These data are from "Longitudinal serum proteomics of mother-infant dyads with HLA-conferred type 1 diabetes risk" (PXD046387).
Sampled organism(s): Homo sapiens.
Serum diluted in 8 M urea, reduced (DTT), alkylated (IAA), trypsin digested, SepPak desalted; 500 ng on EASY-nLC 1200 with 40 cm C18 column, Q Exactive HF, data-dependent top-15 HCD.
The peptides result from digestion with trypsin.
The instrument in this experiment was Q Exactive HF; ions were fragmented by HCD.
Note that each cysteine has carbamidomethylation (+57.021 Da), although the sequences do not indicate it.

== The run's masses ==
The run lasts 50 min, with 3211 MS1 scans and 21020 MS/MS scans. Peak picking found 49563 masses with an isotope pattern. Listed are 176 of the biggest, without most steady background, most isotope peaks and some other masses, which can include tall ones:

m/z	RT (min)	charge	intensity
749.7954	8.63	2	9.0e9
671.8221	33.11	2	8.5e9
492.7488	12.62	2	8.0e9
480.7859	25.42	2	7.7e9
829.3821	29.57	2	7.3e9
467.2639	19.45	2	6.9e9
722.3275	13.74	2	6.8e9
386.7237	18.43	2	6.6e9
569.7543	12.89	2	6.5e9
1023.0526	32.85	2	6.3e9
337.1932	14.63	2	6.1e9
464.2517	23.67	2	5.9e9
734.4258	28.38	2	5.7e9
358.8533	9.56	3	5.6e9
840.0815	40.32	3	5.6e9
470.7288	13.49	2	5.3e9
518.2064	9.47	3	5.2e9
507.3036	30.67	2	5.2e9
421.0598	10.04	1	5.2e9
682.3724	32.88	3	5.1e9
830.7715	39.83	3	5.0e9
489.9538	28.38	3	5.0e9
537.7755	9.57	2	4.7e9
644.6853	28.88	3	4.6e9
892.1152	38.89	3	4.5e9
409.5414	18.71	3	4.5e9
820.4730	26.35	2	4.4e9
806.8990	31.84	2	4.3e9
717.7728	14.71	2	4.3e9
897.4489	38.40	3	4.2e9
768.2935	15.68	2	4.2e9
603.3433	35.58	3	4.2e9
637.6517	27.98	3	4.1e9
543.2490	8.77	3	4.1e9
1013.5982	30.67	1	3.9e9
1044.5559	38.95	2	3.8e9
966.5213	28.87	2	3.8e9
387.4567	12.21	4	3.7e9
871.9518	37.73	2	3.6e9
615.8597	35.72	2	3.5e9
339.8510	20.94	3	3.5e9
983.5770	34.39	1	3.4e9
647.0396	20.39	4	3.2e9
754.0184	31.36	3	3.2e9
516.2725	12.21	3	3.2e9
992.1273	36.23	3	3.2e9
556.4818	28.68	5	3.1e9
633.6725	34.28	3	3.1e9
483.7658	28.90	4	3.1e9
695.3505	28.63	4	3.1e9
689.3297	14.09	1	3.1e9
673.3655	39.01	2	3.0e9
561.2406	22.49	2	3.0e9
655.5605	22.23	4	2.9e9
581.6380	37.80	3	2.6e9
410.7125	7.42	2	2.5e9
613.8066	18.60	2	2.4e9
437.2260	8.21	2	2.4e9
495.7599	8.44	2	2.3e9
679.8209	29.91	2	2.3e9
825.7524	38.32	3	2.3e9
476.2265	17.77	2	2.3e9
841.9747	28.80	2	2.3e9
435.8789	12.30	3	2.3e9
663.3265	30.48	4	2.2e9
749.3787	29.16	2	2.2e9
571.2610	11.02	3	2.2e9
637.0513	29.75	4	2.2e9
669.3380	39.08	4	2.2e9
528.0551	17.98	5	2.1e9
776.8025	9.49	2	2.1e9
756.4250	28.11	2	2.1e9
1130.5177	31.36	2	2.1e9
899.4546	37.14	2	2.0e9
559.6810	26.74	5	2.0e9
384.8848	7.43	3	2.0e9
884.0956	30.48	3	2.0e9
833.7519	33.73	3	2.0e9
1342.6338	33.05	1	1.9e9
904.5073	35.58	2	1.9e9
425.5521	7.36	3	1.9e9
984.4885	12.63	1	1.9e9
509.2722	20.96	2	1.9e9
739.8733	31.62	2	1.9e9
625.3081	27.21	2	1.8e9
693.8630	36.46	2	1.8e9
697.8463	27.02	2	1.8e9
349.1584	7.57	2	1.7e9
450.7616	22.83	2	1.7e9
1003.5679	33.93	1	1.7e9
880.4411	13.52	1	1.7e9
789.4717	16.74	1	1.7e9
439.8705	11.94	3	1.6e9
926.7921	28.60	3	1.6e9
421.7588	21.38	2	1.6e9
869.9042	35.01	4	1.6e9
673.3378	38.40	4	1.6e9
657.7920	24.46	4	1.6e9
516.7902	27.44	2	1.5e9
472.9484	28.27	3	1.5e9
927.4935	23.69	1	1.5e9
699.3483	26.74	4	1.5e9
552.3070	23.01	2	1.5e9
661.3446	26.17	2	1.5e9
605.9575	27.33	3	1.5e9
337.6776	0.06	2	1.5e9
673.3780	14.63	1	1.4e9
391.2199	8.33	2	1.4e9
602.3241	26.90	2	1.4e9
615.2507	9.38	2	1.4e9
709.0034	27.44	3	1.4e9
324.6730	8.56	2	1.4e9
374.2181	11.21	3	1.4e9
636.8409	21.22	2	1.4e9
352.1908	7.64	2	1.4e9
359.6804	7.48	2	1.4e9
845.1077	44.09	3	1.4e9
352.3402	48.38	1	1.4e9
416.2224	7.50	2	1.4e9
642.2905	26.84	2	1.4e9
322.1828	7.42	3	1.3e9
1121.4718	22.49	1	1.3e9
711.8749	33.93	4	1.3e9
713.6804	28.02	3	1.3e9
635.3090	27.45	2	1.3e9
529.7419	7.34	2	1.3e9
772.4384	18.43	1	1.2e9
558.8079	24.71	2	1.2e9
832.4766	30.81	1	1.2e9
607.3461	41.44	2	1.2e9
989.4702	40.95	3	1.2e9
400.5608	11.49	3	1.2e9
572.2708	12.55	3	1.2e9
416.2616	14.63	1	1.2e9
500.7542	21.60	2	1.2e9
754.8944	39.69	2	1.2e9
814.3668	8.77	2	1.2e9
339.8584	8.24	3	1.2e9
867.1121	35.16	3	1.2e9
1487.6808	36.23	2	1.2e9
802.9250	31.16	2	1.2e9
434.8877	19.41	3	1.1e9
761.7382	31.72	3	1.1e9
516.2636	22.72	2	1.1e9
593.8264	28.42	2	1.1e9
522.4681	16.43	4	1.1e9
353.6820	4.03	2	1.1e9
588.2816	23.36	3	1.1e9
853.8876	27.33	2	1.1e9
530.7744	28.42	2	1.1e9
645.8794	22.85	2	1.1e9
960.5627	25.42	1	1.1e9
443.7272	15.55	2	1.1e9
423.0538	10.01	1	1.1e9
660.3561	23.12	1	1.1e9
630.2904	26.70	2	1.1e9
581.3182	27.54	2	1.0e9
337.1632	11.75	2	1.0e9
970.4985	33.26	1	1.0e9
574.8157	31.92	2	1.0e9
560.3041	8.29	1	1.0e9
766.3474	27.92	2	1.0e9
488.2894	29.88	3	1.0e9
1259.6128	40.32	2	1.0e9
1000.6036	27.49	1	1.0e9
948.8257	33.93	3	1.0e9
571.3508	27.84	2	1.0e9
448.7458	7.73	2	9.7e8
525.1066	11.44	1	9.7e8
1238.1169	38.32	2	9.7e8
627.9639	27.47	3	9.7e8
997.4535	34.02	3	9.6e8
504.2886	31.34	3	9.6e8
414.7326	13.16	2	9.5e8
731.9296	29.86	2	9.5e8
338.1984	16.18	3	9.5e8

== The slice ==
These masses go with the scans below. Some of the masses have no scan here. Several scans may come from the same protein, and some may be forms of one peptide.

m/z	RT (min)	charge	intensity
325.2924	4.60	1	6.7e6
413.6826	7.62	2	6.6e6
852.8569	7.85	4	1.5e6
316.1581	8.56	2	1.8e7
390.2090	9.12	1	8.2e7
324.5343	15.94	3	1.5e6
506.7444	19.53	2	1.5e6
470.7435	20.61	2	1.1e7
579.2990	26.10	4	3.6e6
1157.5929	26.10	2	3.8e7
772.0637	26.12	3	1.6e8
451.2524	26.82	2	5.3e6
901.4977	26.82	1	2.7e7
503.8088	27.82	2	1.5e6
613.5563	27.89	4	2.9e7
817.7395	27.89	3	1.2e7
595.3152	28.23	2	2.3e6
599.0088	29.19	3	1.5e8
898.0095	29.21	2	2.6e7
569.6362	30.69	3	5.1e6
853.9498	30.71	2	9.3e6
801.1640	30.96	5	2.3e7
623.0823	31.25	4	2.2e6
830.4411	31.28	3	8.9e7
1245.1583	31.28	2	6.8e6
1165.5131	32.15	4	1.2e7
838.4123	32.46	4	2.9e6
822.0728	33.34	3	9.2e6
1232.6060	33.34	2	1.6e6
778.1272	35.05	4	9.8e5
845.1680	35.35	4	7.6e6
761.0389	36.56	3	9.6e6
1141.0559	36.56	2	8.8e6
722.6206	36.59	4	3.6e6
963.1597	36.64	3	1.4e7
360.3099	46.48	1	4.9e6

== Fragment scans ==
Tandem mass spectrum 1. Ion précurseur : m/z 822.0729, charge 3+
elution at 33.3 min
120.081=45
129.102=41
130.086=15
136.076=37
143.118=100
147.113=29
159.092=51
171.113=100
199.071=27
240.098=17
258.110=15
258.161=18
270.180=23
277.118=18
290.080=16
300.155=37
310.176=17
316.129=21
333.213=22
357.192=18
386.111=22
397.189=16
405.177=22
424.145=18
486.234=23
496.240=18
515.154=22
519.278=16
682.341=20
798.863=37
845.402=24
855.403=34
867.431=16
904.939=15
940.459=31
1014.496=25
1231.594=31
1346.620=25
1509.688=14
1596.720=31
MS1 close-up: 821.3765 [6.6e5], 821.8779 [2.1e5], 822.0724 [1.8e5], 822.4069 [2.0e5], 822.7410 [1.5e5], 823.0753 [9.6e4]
Likeliest peptide: GLEWVAVISYDGSNKYYADSVK 99%
Protein: Immunoglobulin heavy variable 3-30-5 (IGHV3-30-5, P0DP03) (or a close relative)
Explained peaks: 129.10 [y1-H2O], 130.09 [y1-NH3], 136.08 [Y immonium], 143.12 [a2], 147.11 [y1], 159.09 [W immonium], 171.11 [b2], 270.18 [internal VAV], 300.16 [b3], 316.13 [internal EW], 333.21 [y3], 357.19 [internal WVA], 486.23 [b4], 519.28 [y5], 682.34 [y6], 798.86 [y14++], 845.40 [y7], 855.40 [y15++], 904.94 [y16++], 940.46 [y17++], 1231.59 [y11], 1346.62 [y12], 1509.69 [y13], 1596.72 [y14]

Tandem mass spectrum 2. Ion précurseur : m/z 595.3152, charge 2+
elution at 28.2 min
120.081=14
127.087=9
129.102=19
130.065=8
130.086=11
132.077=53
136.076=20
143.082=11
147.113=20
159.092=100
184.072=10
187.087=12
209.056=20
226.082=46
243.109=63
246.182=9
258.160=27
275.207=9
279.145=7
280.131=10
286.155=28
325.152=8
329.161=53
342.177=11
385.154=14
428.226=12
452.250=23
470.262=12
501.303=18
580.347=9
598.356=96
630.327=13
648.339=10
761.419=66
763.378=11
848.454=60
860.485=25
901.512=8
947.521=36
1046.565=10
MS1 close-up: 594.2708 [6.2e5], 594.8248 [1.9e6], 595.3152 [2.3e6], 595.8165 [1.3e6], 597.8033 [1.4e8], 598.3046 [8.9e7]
Likeliest peptide: NQVSLT[Formyl]CLVK 85%
Protein: Immunoglobulin gamma-1 heavy chain (P0DOX5) (or a close relative)
Explained peaks: 129.10 [y1-H2O], 130.09 [y1-NH3], 147.11 [y1], 226.08 [b2-NH3], 243.11 [b2], 246.18 [y2], 325.15 [b3-NH3], 342.18 [b3], 630.33 [y5-H2O], 648.34 [y5], 761.42 [y6], 848.45 [y7], 947.52 [y8]

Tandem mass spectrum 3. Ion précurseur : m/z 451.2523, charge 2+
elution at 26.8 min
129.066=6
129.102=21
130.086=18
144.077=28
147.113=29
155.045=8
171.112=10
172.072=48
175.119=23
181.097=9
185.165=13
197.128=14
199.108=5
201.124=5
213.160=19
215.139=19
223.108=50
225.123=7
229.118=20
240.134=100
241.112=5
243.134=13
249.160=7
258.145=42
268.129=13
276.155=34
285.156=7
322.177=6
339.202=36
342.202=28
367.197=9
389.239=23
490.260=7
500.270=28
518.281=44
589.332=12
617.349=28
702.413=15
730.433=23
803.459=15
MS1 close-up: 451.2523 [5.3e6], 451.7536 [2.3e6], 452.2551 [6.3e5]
Likeliest peptide: [Carbamyl]-QLVEIEK 85%
Protein: Haptoglobin (HP, P00738) (or a close relative)
Explained peaks: 129.10 [y1-H2O], 130.09 [y1-NH3], 144.08 [a1], 147.11 [y1], 172.07 [b1], 185.17 [internal LV-CO], 201.12 [internal VE-CO], 213.16 [internal LV], 215.14 [internal EI-CO], 225.12 [internal EI-H2O], 229.12 [internal VE], 243.13 [internal EI], 258.15 [y2-H2O], 268.13 [b2-NH3], 276.16 [y2], 285.16 [b2], 342.20 [internal LVE], 367.20 [b3-NH3], 389.24 [y3], 500.27 [y4-H2O], 518.28 [y4], 617.35 [y5], 730.43 [y6]

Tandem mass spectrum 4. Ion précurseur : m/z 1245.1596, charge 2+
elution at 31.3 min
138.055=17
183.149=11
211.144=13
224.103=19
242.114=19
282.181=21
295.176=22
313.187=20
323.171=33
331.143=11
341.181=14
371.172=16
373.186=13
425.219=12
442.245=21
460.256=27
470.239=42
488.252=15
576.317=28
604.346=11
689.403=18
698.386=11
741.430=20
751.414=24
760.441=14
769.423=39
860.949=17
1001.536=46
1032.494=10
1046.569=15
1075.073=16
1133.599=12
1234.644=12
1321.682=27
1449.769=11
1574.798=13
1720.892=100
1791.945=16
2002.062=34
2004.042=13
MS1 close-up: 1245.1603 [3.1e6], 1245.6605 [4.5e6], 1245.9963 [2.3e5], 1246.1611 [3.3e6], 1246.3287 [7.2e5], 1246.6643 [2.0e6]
Likeliest peptide: GPSVFPLAPSSKSTSGGTAALGCLVK 99%
Protein: Immunoglobulin gamma-1 heavy chain (P0DOX5) (or a close relative)
Explained peaks: 183.15 [internal PL-CO], 211.14 [internal PL], 224.10 [b3-H2O], 242.11 [b3], 282.18 [internal PLA], 313.19 [a4], 323.17 [b4-H2O], 331.14 [internal LGC], 341.18 [b4], 460.26 [a5], 470.24 [b5-H2O], 488.25 [b5], 576.32 [y5], 689.40 [y6], 698.39 [b7], 741.43 [a8], 751.41 [b8-H2O], 760.44 [y7], 769.42 [b8], 860.95 [y18++], 1001.54 [y21++], 1046.57 [y11], 1075.07 [y22++], 1133.60 [y12], 1234.64 [y13], 1321.68 [y14], 1449.77 [y15], 1720.89 [y18], 1791.95 [y19], 2002.06 [y21]

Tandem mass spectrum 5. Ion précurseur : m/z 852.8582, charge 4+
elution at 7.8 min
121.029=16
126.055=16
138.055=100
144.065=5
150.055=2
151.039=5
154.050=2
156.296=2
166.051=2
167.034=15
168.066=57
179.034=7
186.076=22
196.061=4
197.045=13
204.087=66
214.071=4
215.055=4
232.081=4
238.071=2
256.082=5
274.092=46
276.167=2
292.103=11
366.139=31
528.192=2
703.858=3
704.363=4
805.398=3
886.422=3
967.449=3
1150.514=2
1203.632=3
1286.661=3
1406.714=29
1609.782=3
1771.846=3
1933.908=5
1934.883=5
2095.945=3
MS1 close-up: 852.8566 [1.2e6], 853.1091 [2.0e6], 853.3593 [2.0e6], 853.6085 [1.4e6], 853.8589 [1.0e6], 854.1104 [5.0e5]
Likeliest peptide: not identified

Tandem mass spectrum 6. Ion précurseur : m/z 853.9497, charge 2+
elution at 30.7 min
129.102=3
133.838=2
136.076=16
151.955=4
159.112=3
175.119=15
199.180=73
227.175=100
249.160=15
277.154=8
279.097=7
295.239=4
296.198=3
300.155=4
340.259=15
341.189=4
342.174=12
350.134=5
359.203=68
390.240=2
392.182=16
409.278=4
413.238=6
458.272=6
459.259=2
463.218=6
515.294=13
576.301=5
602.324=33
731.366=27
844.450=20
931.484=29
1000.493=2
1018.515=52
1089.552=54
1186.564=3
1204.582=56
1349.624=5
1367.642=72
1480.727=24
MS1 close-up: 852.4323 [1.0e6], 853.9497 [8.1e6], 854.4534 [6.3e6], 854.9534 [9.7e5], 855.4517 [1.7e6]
Likeliest peptide: LLIYDASSLESGVPSR 99%
Protein: Immunoglobulin kappa variable 1D-13 (IGKV1D-13, A0A0B4J2D9)
Explained peaks: 136.08 [Y immonium], 175.12 [y1], 199.18 [a2], 227.18 [b2], 249.16 [internal IY-CO], 277.15 [internal IY], 279.10 [internal YD], 340.26 [b3], 341.19 [y3-H2O], 342.17 [y3-NH3], 350.13 [internal YDA], 359.20 [y3], 390.24 [internal LIY], 392.18 [internal IYD], 458.27 [y4], 463.22 [internal IYDA], 515.29 [y5], 602.32 [y6], 731.37 [y7], 844.45 [y8], 931.48 [y9], 1018.52 [y10], 1089.55 [y11], 1186.56 [y12-H2O], 1204.58 [y12], 1349.62 [y13-H2O], 1367.64 [y13], 1480.73 [y14]

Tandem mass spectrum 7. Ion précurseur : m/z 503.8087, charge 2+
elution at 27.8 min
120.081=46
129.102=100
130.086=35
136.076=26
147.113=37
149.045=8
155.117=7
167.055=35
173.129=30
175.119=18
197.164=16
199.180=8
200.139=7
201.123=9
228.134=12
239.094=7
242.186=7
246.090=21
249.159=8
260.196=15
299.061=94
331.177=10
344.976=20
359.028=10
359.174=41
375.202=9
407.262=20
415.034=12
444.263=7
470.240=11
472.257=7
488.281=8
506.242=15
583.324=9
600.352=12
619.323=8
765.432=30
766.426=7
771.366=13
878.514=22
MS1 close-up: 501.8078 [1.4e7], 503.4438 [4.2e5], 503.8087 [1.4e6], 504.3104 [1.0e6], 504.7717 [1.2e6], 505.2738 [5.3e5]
Likeliest peptide: KLFPNFLK 98%
Protein: Speedy protein A (SPDYA, Q5MJ70)
Explained peaks: 120.08 [F immonium], 129.10 [y1-H2O], 130.09 [y1-NH3], 147.11 [y1], 242.19 [b2], 260.20 [y2], 359.17 [internal FPN], 375.20 [internal NFL], 407.26 [y3], 472.26 [internal LFPN], 506.24 [internal FPNF], 583.32 [b5-NH3], 600.35 [b5], 765.43 [y6], 878.51 [y7]

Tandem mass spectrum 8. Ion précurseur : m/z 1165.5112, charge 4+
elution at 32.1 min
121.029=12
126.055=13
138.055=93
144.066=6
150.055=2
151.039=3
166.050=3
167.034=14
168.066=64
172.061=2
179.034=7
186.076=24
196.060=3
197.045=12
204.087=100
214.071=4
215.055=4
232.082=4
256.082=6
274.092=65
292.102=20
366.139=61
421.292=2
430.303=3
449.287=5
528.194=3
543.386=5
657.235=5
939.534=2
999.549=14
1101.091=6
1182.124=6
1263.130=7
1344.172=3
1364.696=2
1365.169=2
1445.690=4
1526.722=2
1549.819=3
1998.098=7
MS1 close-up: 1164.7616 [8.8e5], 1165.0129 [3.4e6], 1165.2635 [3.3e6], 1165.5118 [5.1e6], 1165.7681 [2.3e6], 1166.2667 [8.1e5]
Likeliest peptide: VVLHPNYSQVDIGLIK with an N-glycan of about 2864 Da, composition not settled 90%
Protein: Haptoglobin (HP, P00738)
Explained peaks: 138.06 [HexNAc fragment oxonium], 144.07 [HexNAc fragment oxonium], 168.07 [HexNAc-2H2O oxonium], 186.08 [HexNAc-H2O oxonium], 204.09 [HexNAc oxonium], 366.14 [HexHexNAc oxonium], 421.29 [a4], 430.30 [y4], 449.29 [b4], 528.19 [Hex2HexNAc oxonium], 543.39 [y5], 999.55 [Y1++], 1101.09 [Y2++], 1182.12 [Y3++], 1263.13 [Y4++], 1344.17 [Y5++], 1998.10 [Y1]

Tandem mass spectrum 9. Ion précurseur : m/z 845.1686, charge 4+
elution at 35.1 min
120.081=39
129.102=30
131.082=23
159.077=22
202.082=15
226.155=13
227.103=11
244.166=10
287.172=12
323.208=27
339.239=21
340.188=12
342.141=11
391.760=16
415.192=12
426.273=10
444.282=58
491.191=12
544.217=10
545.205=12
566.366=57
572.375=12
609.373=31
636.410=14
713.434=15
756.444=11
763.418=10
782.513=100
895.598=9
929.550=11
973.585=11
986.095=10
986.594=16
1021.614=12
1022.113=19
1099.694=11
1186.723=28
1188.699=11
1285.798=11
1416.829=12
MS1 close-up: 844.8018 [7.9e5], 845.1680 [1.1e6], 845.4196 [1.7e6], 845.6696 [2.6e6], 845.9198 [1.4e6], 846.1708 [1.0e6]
Likeliest peptide: no reliable match

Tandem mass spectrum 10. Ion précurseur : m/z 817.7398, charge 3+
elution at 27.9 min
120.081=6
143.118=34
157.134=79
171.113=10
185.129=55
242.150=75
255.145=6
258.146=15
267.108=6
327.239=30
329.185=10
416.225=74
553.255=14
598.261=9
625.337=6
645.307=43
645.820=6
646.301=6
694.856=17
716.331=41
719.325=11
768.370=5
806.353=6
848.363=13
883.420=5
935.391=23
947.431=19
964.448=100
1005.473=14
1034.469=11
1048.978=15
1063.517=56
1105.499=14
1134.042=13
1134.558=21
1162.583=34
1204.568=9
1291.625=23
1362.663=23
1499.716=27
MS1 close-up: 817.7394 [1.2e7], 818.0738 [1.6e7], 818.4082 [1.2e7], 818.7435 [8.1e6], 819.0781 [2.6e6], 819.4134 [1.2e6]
Likeliest peptide: ALGISPFHEHAEVVFTANDSGPR 99%
Protein: Transthyretin (TTR, P02766)
Explained peaks: 120.08 [F immonium], 143.12 [internal LG-CO], 157.13 [a2], 171.11 [internal LG], 185.13 [b2], 242.15 [b3], 255.15 [y2-NH3], 258.15 [internal GIS], 267.11 [internal HE], 416.23 [y4], 694.86 [b13++], 716.33 [y7], 719.33 [internal PFHEHA], 883.42 [y16++], 947.43 [y9-NH3], 964.45 [y9], 1005.47 [y18++], 1063.52 [y10], 1134.04 [y21++], 1162.58 [y11], 1291.63 [y12], 1362.66 [y13], 1499.72 [y14]

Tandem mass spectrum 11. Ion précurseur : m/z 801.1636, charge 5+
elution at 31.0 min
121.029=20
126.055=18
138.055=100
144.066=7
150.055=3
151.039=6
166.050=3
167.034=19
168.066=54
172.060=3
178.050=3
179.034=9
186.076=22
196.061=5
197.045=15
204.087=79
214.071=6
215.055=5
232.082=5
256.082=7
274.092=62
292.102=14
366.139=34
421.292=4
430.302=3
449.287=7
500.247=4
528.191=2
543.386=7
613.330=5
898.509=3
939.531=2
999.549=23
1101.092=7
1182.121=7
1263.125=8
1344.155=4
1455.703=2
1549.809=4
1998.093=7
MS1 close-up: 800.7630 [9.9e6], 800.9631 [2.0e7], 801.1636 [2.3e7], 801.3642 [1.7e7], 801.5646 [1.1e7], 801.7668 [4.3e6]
Likeliest peptide: VVLHPN[Glycan:HexNAc4Hex5NeuAc2]YSQVDIGLIK at M+2 90%
Protein: Haptoglobin (HP, P00738)
Explained peaks: 138.06 [HexNAc fragment oxonium], 144.07 [HexNAc fragment oxonium], 168.07 [HexNAc-2H2O oxonium], 186.08 [HexNAc-H2O oxonium], 204.09 [HexNAc oxonium], 274.09 [NeuAc-H2O oxonium], 292.10 [NeuAc oxonium], 366.14 [HexHexNAc oxonium], 421.29 [a4], 430.30 [y4], 449.29 [b4], 528.19 [Hex2HexNAc oxonium], 543.39 [y5], 999.55 [Y1++], 1101.09 [Y2++], 1182.12 [Y3++], 1263.13 [Y4++], 1344.16 [Y5++], 1998.09 [Y1]

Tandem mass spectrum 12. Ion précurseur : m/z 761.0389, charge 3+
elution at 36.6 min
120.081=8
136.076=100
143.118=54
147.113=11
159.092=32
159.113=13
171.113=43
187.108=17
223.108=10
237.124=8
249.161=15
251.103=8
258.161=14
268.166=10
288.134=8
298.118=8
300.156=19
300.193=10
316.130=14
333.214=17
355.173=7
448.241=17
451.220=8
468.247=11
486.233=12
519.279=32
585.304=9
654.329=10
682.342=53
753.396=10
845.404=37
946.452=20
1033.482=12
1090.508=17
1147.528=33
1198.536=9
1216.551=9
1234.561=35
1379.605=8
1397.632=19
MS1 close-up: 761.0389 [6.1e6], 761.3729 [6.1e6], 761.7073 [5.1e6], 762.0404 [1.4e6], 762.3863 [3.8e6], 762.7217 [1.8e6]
Likeliest peptide: GLEWVSVIYSGGSTYYADSVK 99%
Protein: Immunoglobulin heavy variable 3-53 (IGHV3-53, P01767)
Explained peaks: 136.08 [Y immonium], 143.12 [a2], 147.11 [y1], 159.09 [W immonium], 159.11 [internal VS-CO], 171.11 [b2], 187.11 [internal VS], 223.11 [internal YS-CO], 251.10 [internal YS], 288.13 [internal EW-CO], 298.12 [internal EW-H2O], 300.16 [b3], 300.19 [internal SVI], 316.13 [internal EW], 333.21 [y3], 448.24 [y4], 486.23 [b4], 519.28 [y5], 585.30 [b5], 654.33 [b6-H2O], 682.34 [y6], 753.40 [b7-H2O], 845.40 [y7], 946.45 [y8], 1033.48 [y9], 1090.51 [y10], 1147.53 [y11], 1216.55 [y12-H2O], 1234.56 [y12], 1379.61 [y13-H2O], 1397.63 [y13]

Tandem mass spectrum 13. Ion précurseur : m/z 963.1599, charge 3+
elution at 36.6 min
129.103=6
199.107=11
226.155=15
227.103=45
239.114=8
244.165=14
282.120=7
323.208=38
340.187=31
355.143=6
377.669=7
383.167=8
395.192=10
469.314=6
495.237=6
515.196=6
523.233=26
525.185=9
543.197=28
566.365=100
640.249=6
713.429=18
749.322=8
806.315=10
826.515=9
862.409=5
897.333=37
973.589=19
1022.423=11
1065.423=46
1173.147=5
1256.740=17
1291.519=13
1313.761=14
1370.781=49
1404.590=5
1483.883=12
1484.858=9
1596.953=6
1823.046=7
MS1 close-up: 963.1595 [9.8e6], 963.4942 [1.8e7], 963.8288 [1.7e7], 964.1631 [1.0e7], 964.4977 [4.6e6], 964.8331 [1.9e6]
Likeliest peptide: [Carbamyl]-THTCPPCPAPELLGGPSVFLFPPKPK 90%
Protein: Immunoglobulin gamma-1 heavy chain (P0DOX5) (or a close relative)
Explained peaks: 129.10 [y1-H2O], 199.11 [internal PE-CO], 226.16 [y2-H2O], 227.10 [internal PE], 239.11 [internal HT], 244.17 [y2], 282.12 [b2], 323.21 [internal PPK], 340.19 [internal PEL], 355.14 [internal CPP], 383.17 [b3], 395.19 [internal PAPE], 469.31 [y4], 523.23 [internal PPCPA], 525.19 [b4-H2O], 543.20 [b4], 566.37 [y5], 640.25 [b5], 713.43 [y6], 826.52 [y7], 897.33 [b7], 973.59 [y8], 1065.42 [b9], 1173.15 [y22++], 1256.74 [y11], 1291.52 [b11], 1313.76 [y12], 1370.78 [y13], 1404.59 [b12], 1596.95 [y15], 1823.05 [y17]

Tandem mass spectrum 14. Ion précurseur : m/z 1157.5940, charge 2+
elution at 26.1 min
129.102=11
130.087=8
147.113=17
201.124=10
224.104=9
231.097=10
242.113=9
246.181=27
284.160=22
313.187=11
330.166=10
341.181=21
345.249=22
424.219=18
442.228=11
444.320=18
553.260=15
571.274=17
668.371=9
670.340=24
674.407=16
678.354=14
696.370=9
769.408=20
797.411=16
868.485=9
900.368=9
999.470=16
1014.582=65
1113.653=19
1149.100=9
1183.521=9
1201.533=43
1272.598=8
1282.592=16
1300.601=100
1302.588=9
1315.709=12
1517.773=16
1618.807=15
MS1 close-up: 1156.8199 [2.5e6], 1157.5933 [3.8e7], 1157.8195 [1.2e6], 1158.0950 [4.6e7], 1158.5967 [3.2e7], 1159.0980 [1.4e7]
Likeliest peptide: VTTVASHTSDSDVPSGVTEVVVK 99%
Protein: Clusterin (CLU, P10909)
Explained peaks: 129.10 [y1-H2O], 130.09 [y1-NH3], 147.11 [y1], 201.12 [b2], 224.10 [internal PSG-H2O], 231.10 [internal TE], 242.11 [internal PSG], 246.18 [y2], 284.16 [b3-H2O], 330.17 [internal VTE], 341.18 [internal VPSG], 345.25 [y3], 442.23 [internal PSGVT], 444.32 [y4], 571.27 [internal PSGVTE], 668.37 [a7], 674.41 [y6], 678.35 [b7-H2O], 696.37 [b7], 797.41 [b8], 999.47 [b10], 1014.58 [y10], 1113.65 [y11], 1183.52 [b12-H2O], 1201.53 [b12], 1272.60 [a13], 1282.59 [b13-H2O], 1300.60 [b13], 1315.71 [y13], 1517.77 [y15], 1618.81 [y16]

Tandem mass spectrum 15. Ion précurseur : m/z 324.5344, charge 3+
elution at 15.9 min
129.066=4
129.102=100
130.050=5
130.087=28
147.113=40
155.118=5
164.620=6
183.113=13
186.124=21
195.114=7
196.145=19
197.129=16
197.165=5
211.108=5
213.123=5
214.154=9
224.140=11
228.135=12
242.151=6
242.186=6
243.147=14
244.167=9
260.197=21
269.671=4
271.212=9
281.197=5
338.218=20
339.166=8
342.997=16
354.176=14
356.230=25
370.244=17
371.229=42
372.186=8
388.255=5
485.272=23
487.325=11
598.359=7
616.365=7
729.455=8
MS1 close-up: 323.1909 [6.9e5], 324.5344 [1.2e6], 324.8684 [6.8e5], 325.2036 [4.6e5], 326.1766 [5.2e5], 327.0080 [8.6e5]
Likeliest peptide: GGKIEVQLK 99%
Protein: Vitamin K-dependent protein S (PROS1, P07225)
Explained peaks: 129.10 [y1-H2O], 130.09 [y1-NH3], 147.11 [y1], 186.12 [internal GK], 214.15 [internal QL-CO], 228.14 [internal VQ], 242.15 [internal QL], 242.19 [y2-H2O], 243.15 [b3], 244.17 [y4++], 260.20 [y2], 338.22 [b4-H2O], 356.23 [b4], 370.24 [y3-H2O], 371.23 [y3-NH3], 388.26 [y3], 485.27 [b5], 487.33 [y4], 598.36 [y5-H2O], 616.37 [y5], 729.46 [y6]

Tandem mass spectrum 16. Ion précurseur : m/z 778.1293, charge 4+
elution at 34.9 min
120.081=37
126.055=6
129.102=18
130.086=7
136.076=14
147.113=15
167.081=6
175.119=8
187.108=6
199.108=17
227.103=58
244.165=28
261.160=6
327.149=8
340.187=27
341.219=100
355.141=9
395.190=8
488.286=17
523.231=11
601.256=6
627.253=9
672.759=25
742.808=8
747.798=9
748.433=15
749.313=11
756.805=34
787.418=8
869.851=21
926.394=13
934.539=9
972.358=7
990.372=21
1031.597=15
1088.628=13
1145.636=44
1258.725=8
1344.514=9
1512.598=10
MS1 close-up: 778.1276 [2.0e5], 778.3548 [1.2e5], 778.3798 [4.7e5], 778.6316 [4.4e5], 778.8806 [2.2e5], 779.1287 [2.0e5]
Likeliest peptide: SCDKTHTCPPCPAPELLGGPSVFLFPPK 99%
Protein: Immunoglobulin gamma-1 heavy chain (P0DOX5) (or a close relative)
Explained peaks: 120.08 [F immonium], 129.10 [y1-H2O], 130.09 [y1-NH3], 147.11 [y1], 187.11 [internal SV], 199.11 [internal PE-CO], 227.10 [internal PE], 244.17 [y2], 261.16 [internal FL], 340.19 [internal PEL], 341.22 [y3], 355.14 [internal CPP], 395.19 [internal PAPE], 488.29 [y4], 523.23 [internal PPCPA], 672.76 [b11++], 747.80 [b13-H2O++], 748.43 [y6], 756.81 [b13++], 869.85 [b15++], 926.39 [b16++], 934.54 [y8], 972.36 [b8-H2O], 990.37 [b8], 1031.60 [y9], 1145.64 [y11], 1258.73 [y12], 1344.51 [b11], 1512.60 [b13]

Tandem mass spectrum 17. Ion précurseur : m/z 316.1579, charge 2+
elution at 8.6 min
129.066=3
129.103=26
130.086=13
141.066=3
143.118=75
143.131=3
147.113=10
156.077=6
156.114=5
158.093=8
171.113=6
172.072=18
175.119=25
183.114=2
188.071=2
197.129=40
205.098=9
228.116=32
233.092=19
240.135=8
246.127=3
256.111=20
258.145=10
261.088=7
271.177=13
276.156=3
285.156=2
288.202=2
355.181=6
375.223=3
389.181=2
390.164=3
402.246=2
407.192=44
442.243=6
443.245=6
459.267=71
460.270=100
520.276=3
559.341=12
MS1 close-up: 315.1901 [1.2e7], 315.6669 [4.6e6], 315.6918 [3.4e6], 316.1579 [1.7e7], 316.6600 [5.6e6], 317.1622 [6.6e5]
Likeliest peptide: no peptide assigned

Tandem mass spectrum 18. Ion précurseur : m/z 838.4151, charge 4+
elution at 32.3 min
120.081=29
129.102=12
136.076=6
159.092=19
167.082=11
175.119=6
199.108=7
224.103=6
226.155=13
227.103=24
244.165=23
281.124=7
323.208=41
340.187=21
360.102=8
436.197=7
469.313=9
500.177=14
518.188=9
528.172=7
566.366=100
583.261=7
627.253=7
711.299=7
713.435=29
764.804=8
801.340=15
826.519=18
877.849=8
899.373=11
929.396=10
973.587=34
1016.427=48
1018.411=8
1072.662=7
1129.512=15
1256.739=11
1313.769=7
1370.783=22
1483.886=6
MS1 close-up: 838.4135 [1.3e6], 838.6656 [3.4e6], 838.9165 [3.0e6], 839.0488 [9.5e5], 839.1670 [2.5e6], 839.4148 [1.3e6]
Likeliest peptide: SCDKTHTCPPCP[Oxidation]APELLGGPSVFLFPPKPK 10% or SCDKTHTCP[Oxidation]PCPAPELLGGPSVFLFPPKPK 10% or SCDKTHTCPP[Oxidation]CPAPELLGGPSVFLFPPKPK 10% or SCDKTH[Oxidation]TCPPCPAPELLGGPSVFLFPPKPK 5%
Protein: Immunoglobulin gamma-1 heavy chain (P0DOX5) (or a close relative), if the peptide is right
Explained peaks for the leading candidate: 120.08 [F immonium], 129.10 [y1-H2O], 199.11 [internal PE-CO], 226.16 [y2-H2O], 227.10 [internal PE], 244.17 [y2], 323.21 [internal PPK], 340.19 [internal PEL], 469.31 [y4], 566.37 [y5], 713.44 [y6], 764.80 [b13++], 826.52 [y7], 877.85 [b15++], 973.59 [y8], 1072.66 [y9], 1256.74 [y11], 1313.77 [y12], 1370.78 [y13]

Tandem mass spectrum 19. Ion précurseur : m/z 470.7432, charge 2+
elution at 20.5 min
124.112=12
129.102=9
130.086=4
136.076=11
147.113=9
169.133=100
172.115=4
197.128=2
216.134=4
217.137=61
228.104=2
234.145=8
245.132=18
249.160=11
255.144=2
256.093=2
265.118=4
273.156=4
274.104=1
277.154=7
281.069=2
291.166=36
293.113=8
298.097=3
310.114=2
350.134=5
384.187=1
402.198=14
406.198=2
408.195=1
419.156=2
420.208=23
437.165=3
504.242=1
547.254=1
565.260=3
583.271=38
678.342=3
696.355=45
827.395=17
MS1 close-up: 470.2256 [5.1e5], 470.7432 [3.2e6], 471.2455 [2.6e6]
Likeliest peptide: LMIYEGSK 99%
Protein: Immunoglobulin lambda variable 2-23 (IGLV2-23, P01705)
Explained peaks: 129.10 [y1-H2O], 130.09 [y1-NH3], 136.08 [Y immonium], 147.11 [y1], 216.13 [y2-H2O], 217.14 [a2], 234.15 [y2], 245.13 [b2], 249.16 [internal IY-CO], 256.09 [internal EGS-H2O], 265.12 [internal YE-CO], 273.16 [y3-H2O], 274.10 [internal EGS], 277.15 [internal IY], 291.17 [y3], 293.11 [internal YE], 350.13 [internal YEG], 402.20 [y4-H2O], 406.20 [internal IYE], 408.20 [internal MIY], 420.21 [y4], 437.17 [internal YEGS], 565.26 [y5-H2O], 583.27 [y5], 678.34 [y6-H2O], 696.36 [y6], 827.40 [y7]

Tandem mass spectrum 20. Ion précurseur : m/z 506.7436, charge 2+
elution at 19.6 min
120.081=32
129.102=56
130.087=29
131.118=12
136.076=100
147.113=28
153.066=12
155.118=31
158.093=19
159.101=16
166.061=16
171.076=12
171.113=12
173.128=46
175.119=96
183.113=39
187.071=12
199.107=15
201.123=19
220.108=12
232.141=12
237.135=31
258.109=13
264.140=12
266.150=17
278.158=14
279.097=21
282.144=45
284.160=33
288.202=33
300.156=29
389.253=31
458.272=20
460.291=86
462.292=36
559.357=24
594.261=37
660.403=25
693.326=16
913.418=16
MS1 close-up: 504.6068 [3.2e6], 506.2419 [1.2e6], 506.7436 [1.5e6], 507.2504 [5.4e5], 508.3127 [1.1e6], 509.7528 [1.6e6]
Likeliest peptide: VGYVSGW[Dioxidation]GR 85%
Protein: Haptoglobin (HP, P00738)
Explained peaks: 129.10 [a2], 136.08 [Y immonium], 158.09 [y1-NH3], 175.12 [y1], 232.14 [y2], 594.26 [y5], 693.33 [y6], 913.42 [y8]

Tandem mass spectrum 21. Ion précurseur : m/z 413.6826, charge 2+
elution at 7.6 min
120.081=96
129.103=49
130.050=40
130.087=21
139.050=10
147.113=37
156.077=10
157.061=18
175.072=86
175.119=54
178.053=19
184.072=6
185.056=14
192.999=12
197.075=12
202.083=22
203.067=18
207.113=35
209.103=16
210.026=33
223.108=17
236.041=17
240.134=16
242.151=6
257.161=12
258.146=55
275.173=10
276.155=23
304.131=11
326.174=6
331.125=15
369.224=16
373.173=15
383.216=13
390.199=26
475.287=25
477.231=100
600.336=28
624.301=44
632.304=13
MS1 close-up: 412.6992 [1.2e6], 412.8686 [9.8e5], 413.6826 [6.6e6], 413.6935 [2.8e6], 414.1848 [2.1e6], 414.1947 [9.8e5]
Likeliest peptide: DSFSNEK 98%
Protein: Attractin (ATRN, O75882)
Explained peaks: 120.08 [F immonium], 129.10 [y1-H2O], 130.09 [y1-NH3], 147.11 [y1], 175.07 [a2], 184.07 [internal SN-H2O], 185.06 [b2-H2O], 202.08 [internal SN], 203.07 [b2], 258.15 [y2-H2O], 276.16 [y2], 331.13 [internal SNE], 373.17 [y3-NH3], 390.20 [y3], 477.23 [y4], 624.30 [y5]

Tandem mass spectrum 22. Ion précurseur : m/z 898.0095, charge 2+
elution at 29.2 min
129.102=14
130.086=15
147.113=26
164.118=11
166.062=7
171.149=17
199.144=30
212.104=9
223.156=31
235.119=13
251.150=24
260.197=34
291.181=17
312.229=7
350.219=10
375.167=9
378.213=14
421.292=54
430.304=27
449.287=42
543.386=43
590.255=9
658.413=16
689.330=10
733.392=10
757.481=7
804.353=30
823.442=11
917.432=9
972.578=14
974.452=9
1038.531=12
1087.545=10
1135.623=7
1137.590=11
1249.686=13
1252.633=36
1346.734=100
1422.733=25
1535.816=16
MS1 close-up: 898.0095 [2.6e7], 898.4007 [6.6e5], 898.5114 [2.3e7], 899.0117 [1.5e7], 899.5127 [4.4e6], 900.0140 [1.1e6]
Likeliest peptide: VVLHPNYSQVDIGLIK 99%
Protein: Haptoglobin (HP, P00738)
Explained peaks: 129.10 [y1-H2O], 130.09 [y1-NH3], 147.11 [y1], 171.15 [a2], 199.14 [b2], 212.10 [internal PN], 223.16 [internal LH-CO], 235.12 [internal HP], 251.15 [internal LH], 260.20 [y2], 312.23 [b3], 350.22 [internal VLH], 375.17 [internal PNY], 421.29 [a4], 430.30 [y4], 449.29 [b4], 543.39 [y5], 590.26 [internal PNYSQ], 658.41 [y6], 689.33 [internal PNYSQV], 733.39 [y13-H2O++], 757.48 [y7], 823.44 [b7], 972.58 [y9], 1038.53 [b9], 1135.62 [y10], 1137.59 [b10], 1249.69 [y11], 1252.63 [b11], 1346.73 [y12], 1422.73 [b13], 1535.82 [b14]

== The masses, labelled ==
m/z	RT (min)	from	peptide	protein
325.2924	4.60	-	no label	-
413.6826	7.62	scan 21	DSFSNEK	ATRN
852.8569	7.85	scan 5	no label	-
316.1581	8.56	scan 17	no label	-
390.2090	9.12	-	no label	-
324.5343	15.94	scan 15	GGKIEVQLK	PROS1
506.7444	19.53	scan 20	VGYVSGW[Dioxidation]GR	HP
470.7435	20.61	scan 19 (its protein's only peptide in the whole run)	LMIYEGSK	IGLV2-23 (rests on one peptide)
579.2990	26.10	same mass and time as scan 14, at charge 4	VTTVASHTSDSDVPSGVTEVVVK	CLU
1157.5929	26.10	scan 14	VTTVASHTSDSDVPSGVTEVVVK	CLU
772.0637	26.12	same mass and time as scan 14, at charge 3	VTTVASHTSDSDVPSGVTEVVVK	CLU
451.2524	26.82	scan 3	[Carbamyl]-QLVEIEK	HP (or a close relative)
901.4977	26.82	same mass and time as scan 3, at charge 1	[Carbamyl]-QLVEIEK	HP (or a close relative)
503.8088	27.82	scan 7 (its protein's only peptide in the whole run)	KLFPNFLK	SPDYA (rests on one peptide)
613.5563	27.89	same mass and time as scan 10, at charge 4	ALGISPFHEHAEVVFTANDSGPR	TTR
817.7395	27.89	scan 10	ALGISPFHEHAEVVFTANDSGPR	TTR
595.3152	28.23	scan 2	NQVSLT[Formyl]CLVK	Immunoglobulin gamma-1 heavy chain (P0DOX5) (or a close relative)
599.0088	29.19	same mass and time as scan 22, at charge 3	VVLHPNYSQVDIGLIK	HP
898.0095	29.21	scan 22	VVLHPNYSQVDIGLIK	HP
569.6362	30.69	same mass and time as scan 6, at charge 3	LLIYDASSLESGVPSR	IGKV1D-13
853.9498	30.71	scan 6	LLIYDASSLESGVPSR	IGKV1D-13
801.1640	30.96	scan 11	VVLHPN[Glycan:HexNAc4Hex5NeuAc2]YSQVDIGLIK at M+2	HP
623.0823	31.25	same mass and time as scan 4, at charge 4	GPSVFPLAPSSKSTSGGTAALGCLVK	Immunoglobulin gamma-1 heavy chain (P0DOX5) (or a close relative)
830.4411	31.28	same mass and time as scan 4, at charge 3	GPSVFPLAPSSKSTSGGTAALGCLVK	Immunoglobulin gamma-1 heavy chain (P0DOX5) (or a close relative)
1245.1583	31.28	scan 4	GPSVFPLAPSSKSTSGGTAALGCLVK	Immunoglobulin gamma-1 heavy chain (P0DOX5) (or a close relative)
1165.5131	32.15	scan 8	VVLHPNYSQVDIGLIK carrying about 2864 Da of N-glycan of unsettled composition	HP
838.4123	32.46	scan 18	SCDKTHTCPPCP[Oxidation]APELLGGPSVFLFPPKPK (only a guess)	Immunoglobulin gamma-1 heavy chain (P0DOX5) (or a close relative), if the peptide is right
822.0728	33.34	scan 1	GLEWVAVISYDGSNKYYADSVK	IGHV3-30-5 (or a close relative)
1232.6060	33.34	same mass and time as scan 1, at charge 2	GLEWVAVISYDGSNKYYADSVK	IGHV3-30-5 (or a close relative)
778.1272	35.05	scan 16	SCDKTHTCPPCPAPELLGGPSVFLFPPK	Immunoglobulin gamma-1 heavy chain (P0DOX5) (or a close relative)
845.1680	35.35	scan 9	no label	-
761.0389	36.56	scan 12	GLEWVSVIYSGGSTYYADSVK	IGHV3-53
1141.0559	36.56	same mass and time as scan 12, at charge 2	GLEWVSVIYSGGSTYYADSVK	IGHV3-53
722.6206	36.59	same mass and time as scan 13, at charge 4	[Carbamyl]-THTCPPCPAPELLGGPSVFLFPPKPK	Immunoglobulin gamma-1 heavy chain (P0DOX5) (or a close relative)
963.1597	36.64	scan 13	[Carbamyl]-THTCPPCPAPELLGGPSVFLFPPKPK	Immunoglobulin gamma-1 heavy chain (P0DOX5) (or a close relative)
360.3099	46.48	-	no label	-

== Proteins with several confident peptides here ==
- Scans 2, 4, 13 and 16: 4 peptides of Immunoglobulin gamma-1 heavy chain (P0DOX5). These scans cover residues 124-149, 221-250 and 363-372 of its 449 residues. Each could also come from a close relative. Scan 18 may belong here too.
- Scans 3, 8, 11, 20 and 22: 3 peptides of Haptoglobin (HP, P00738). These scans cover residues 229-251 and 278-286 of its 406 residues. 1 of the peptides could also come from a close relative.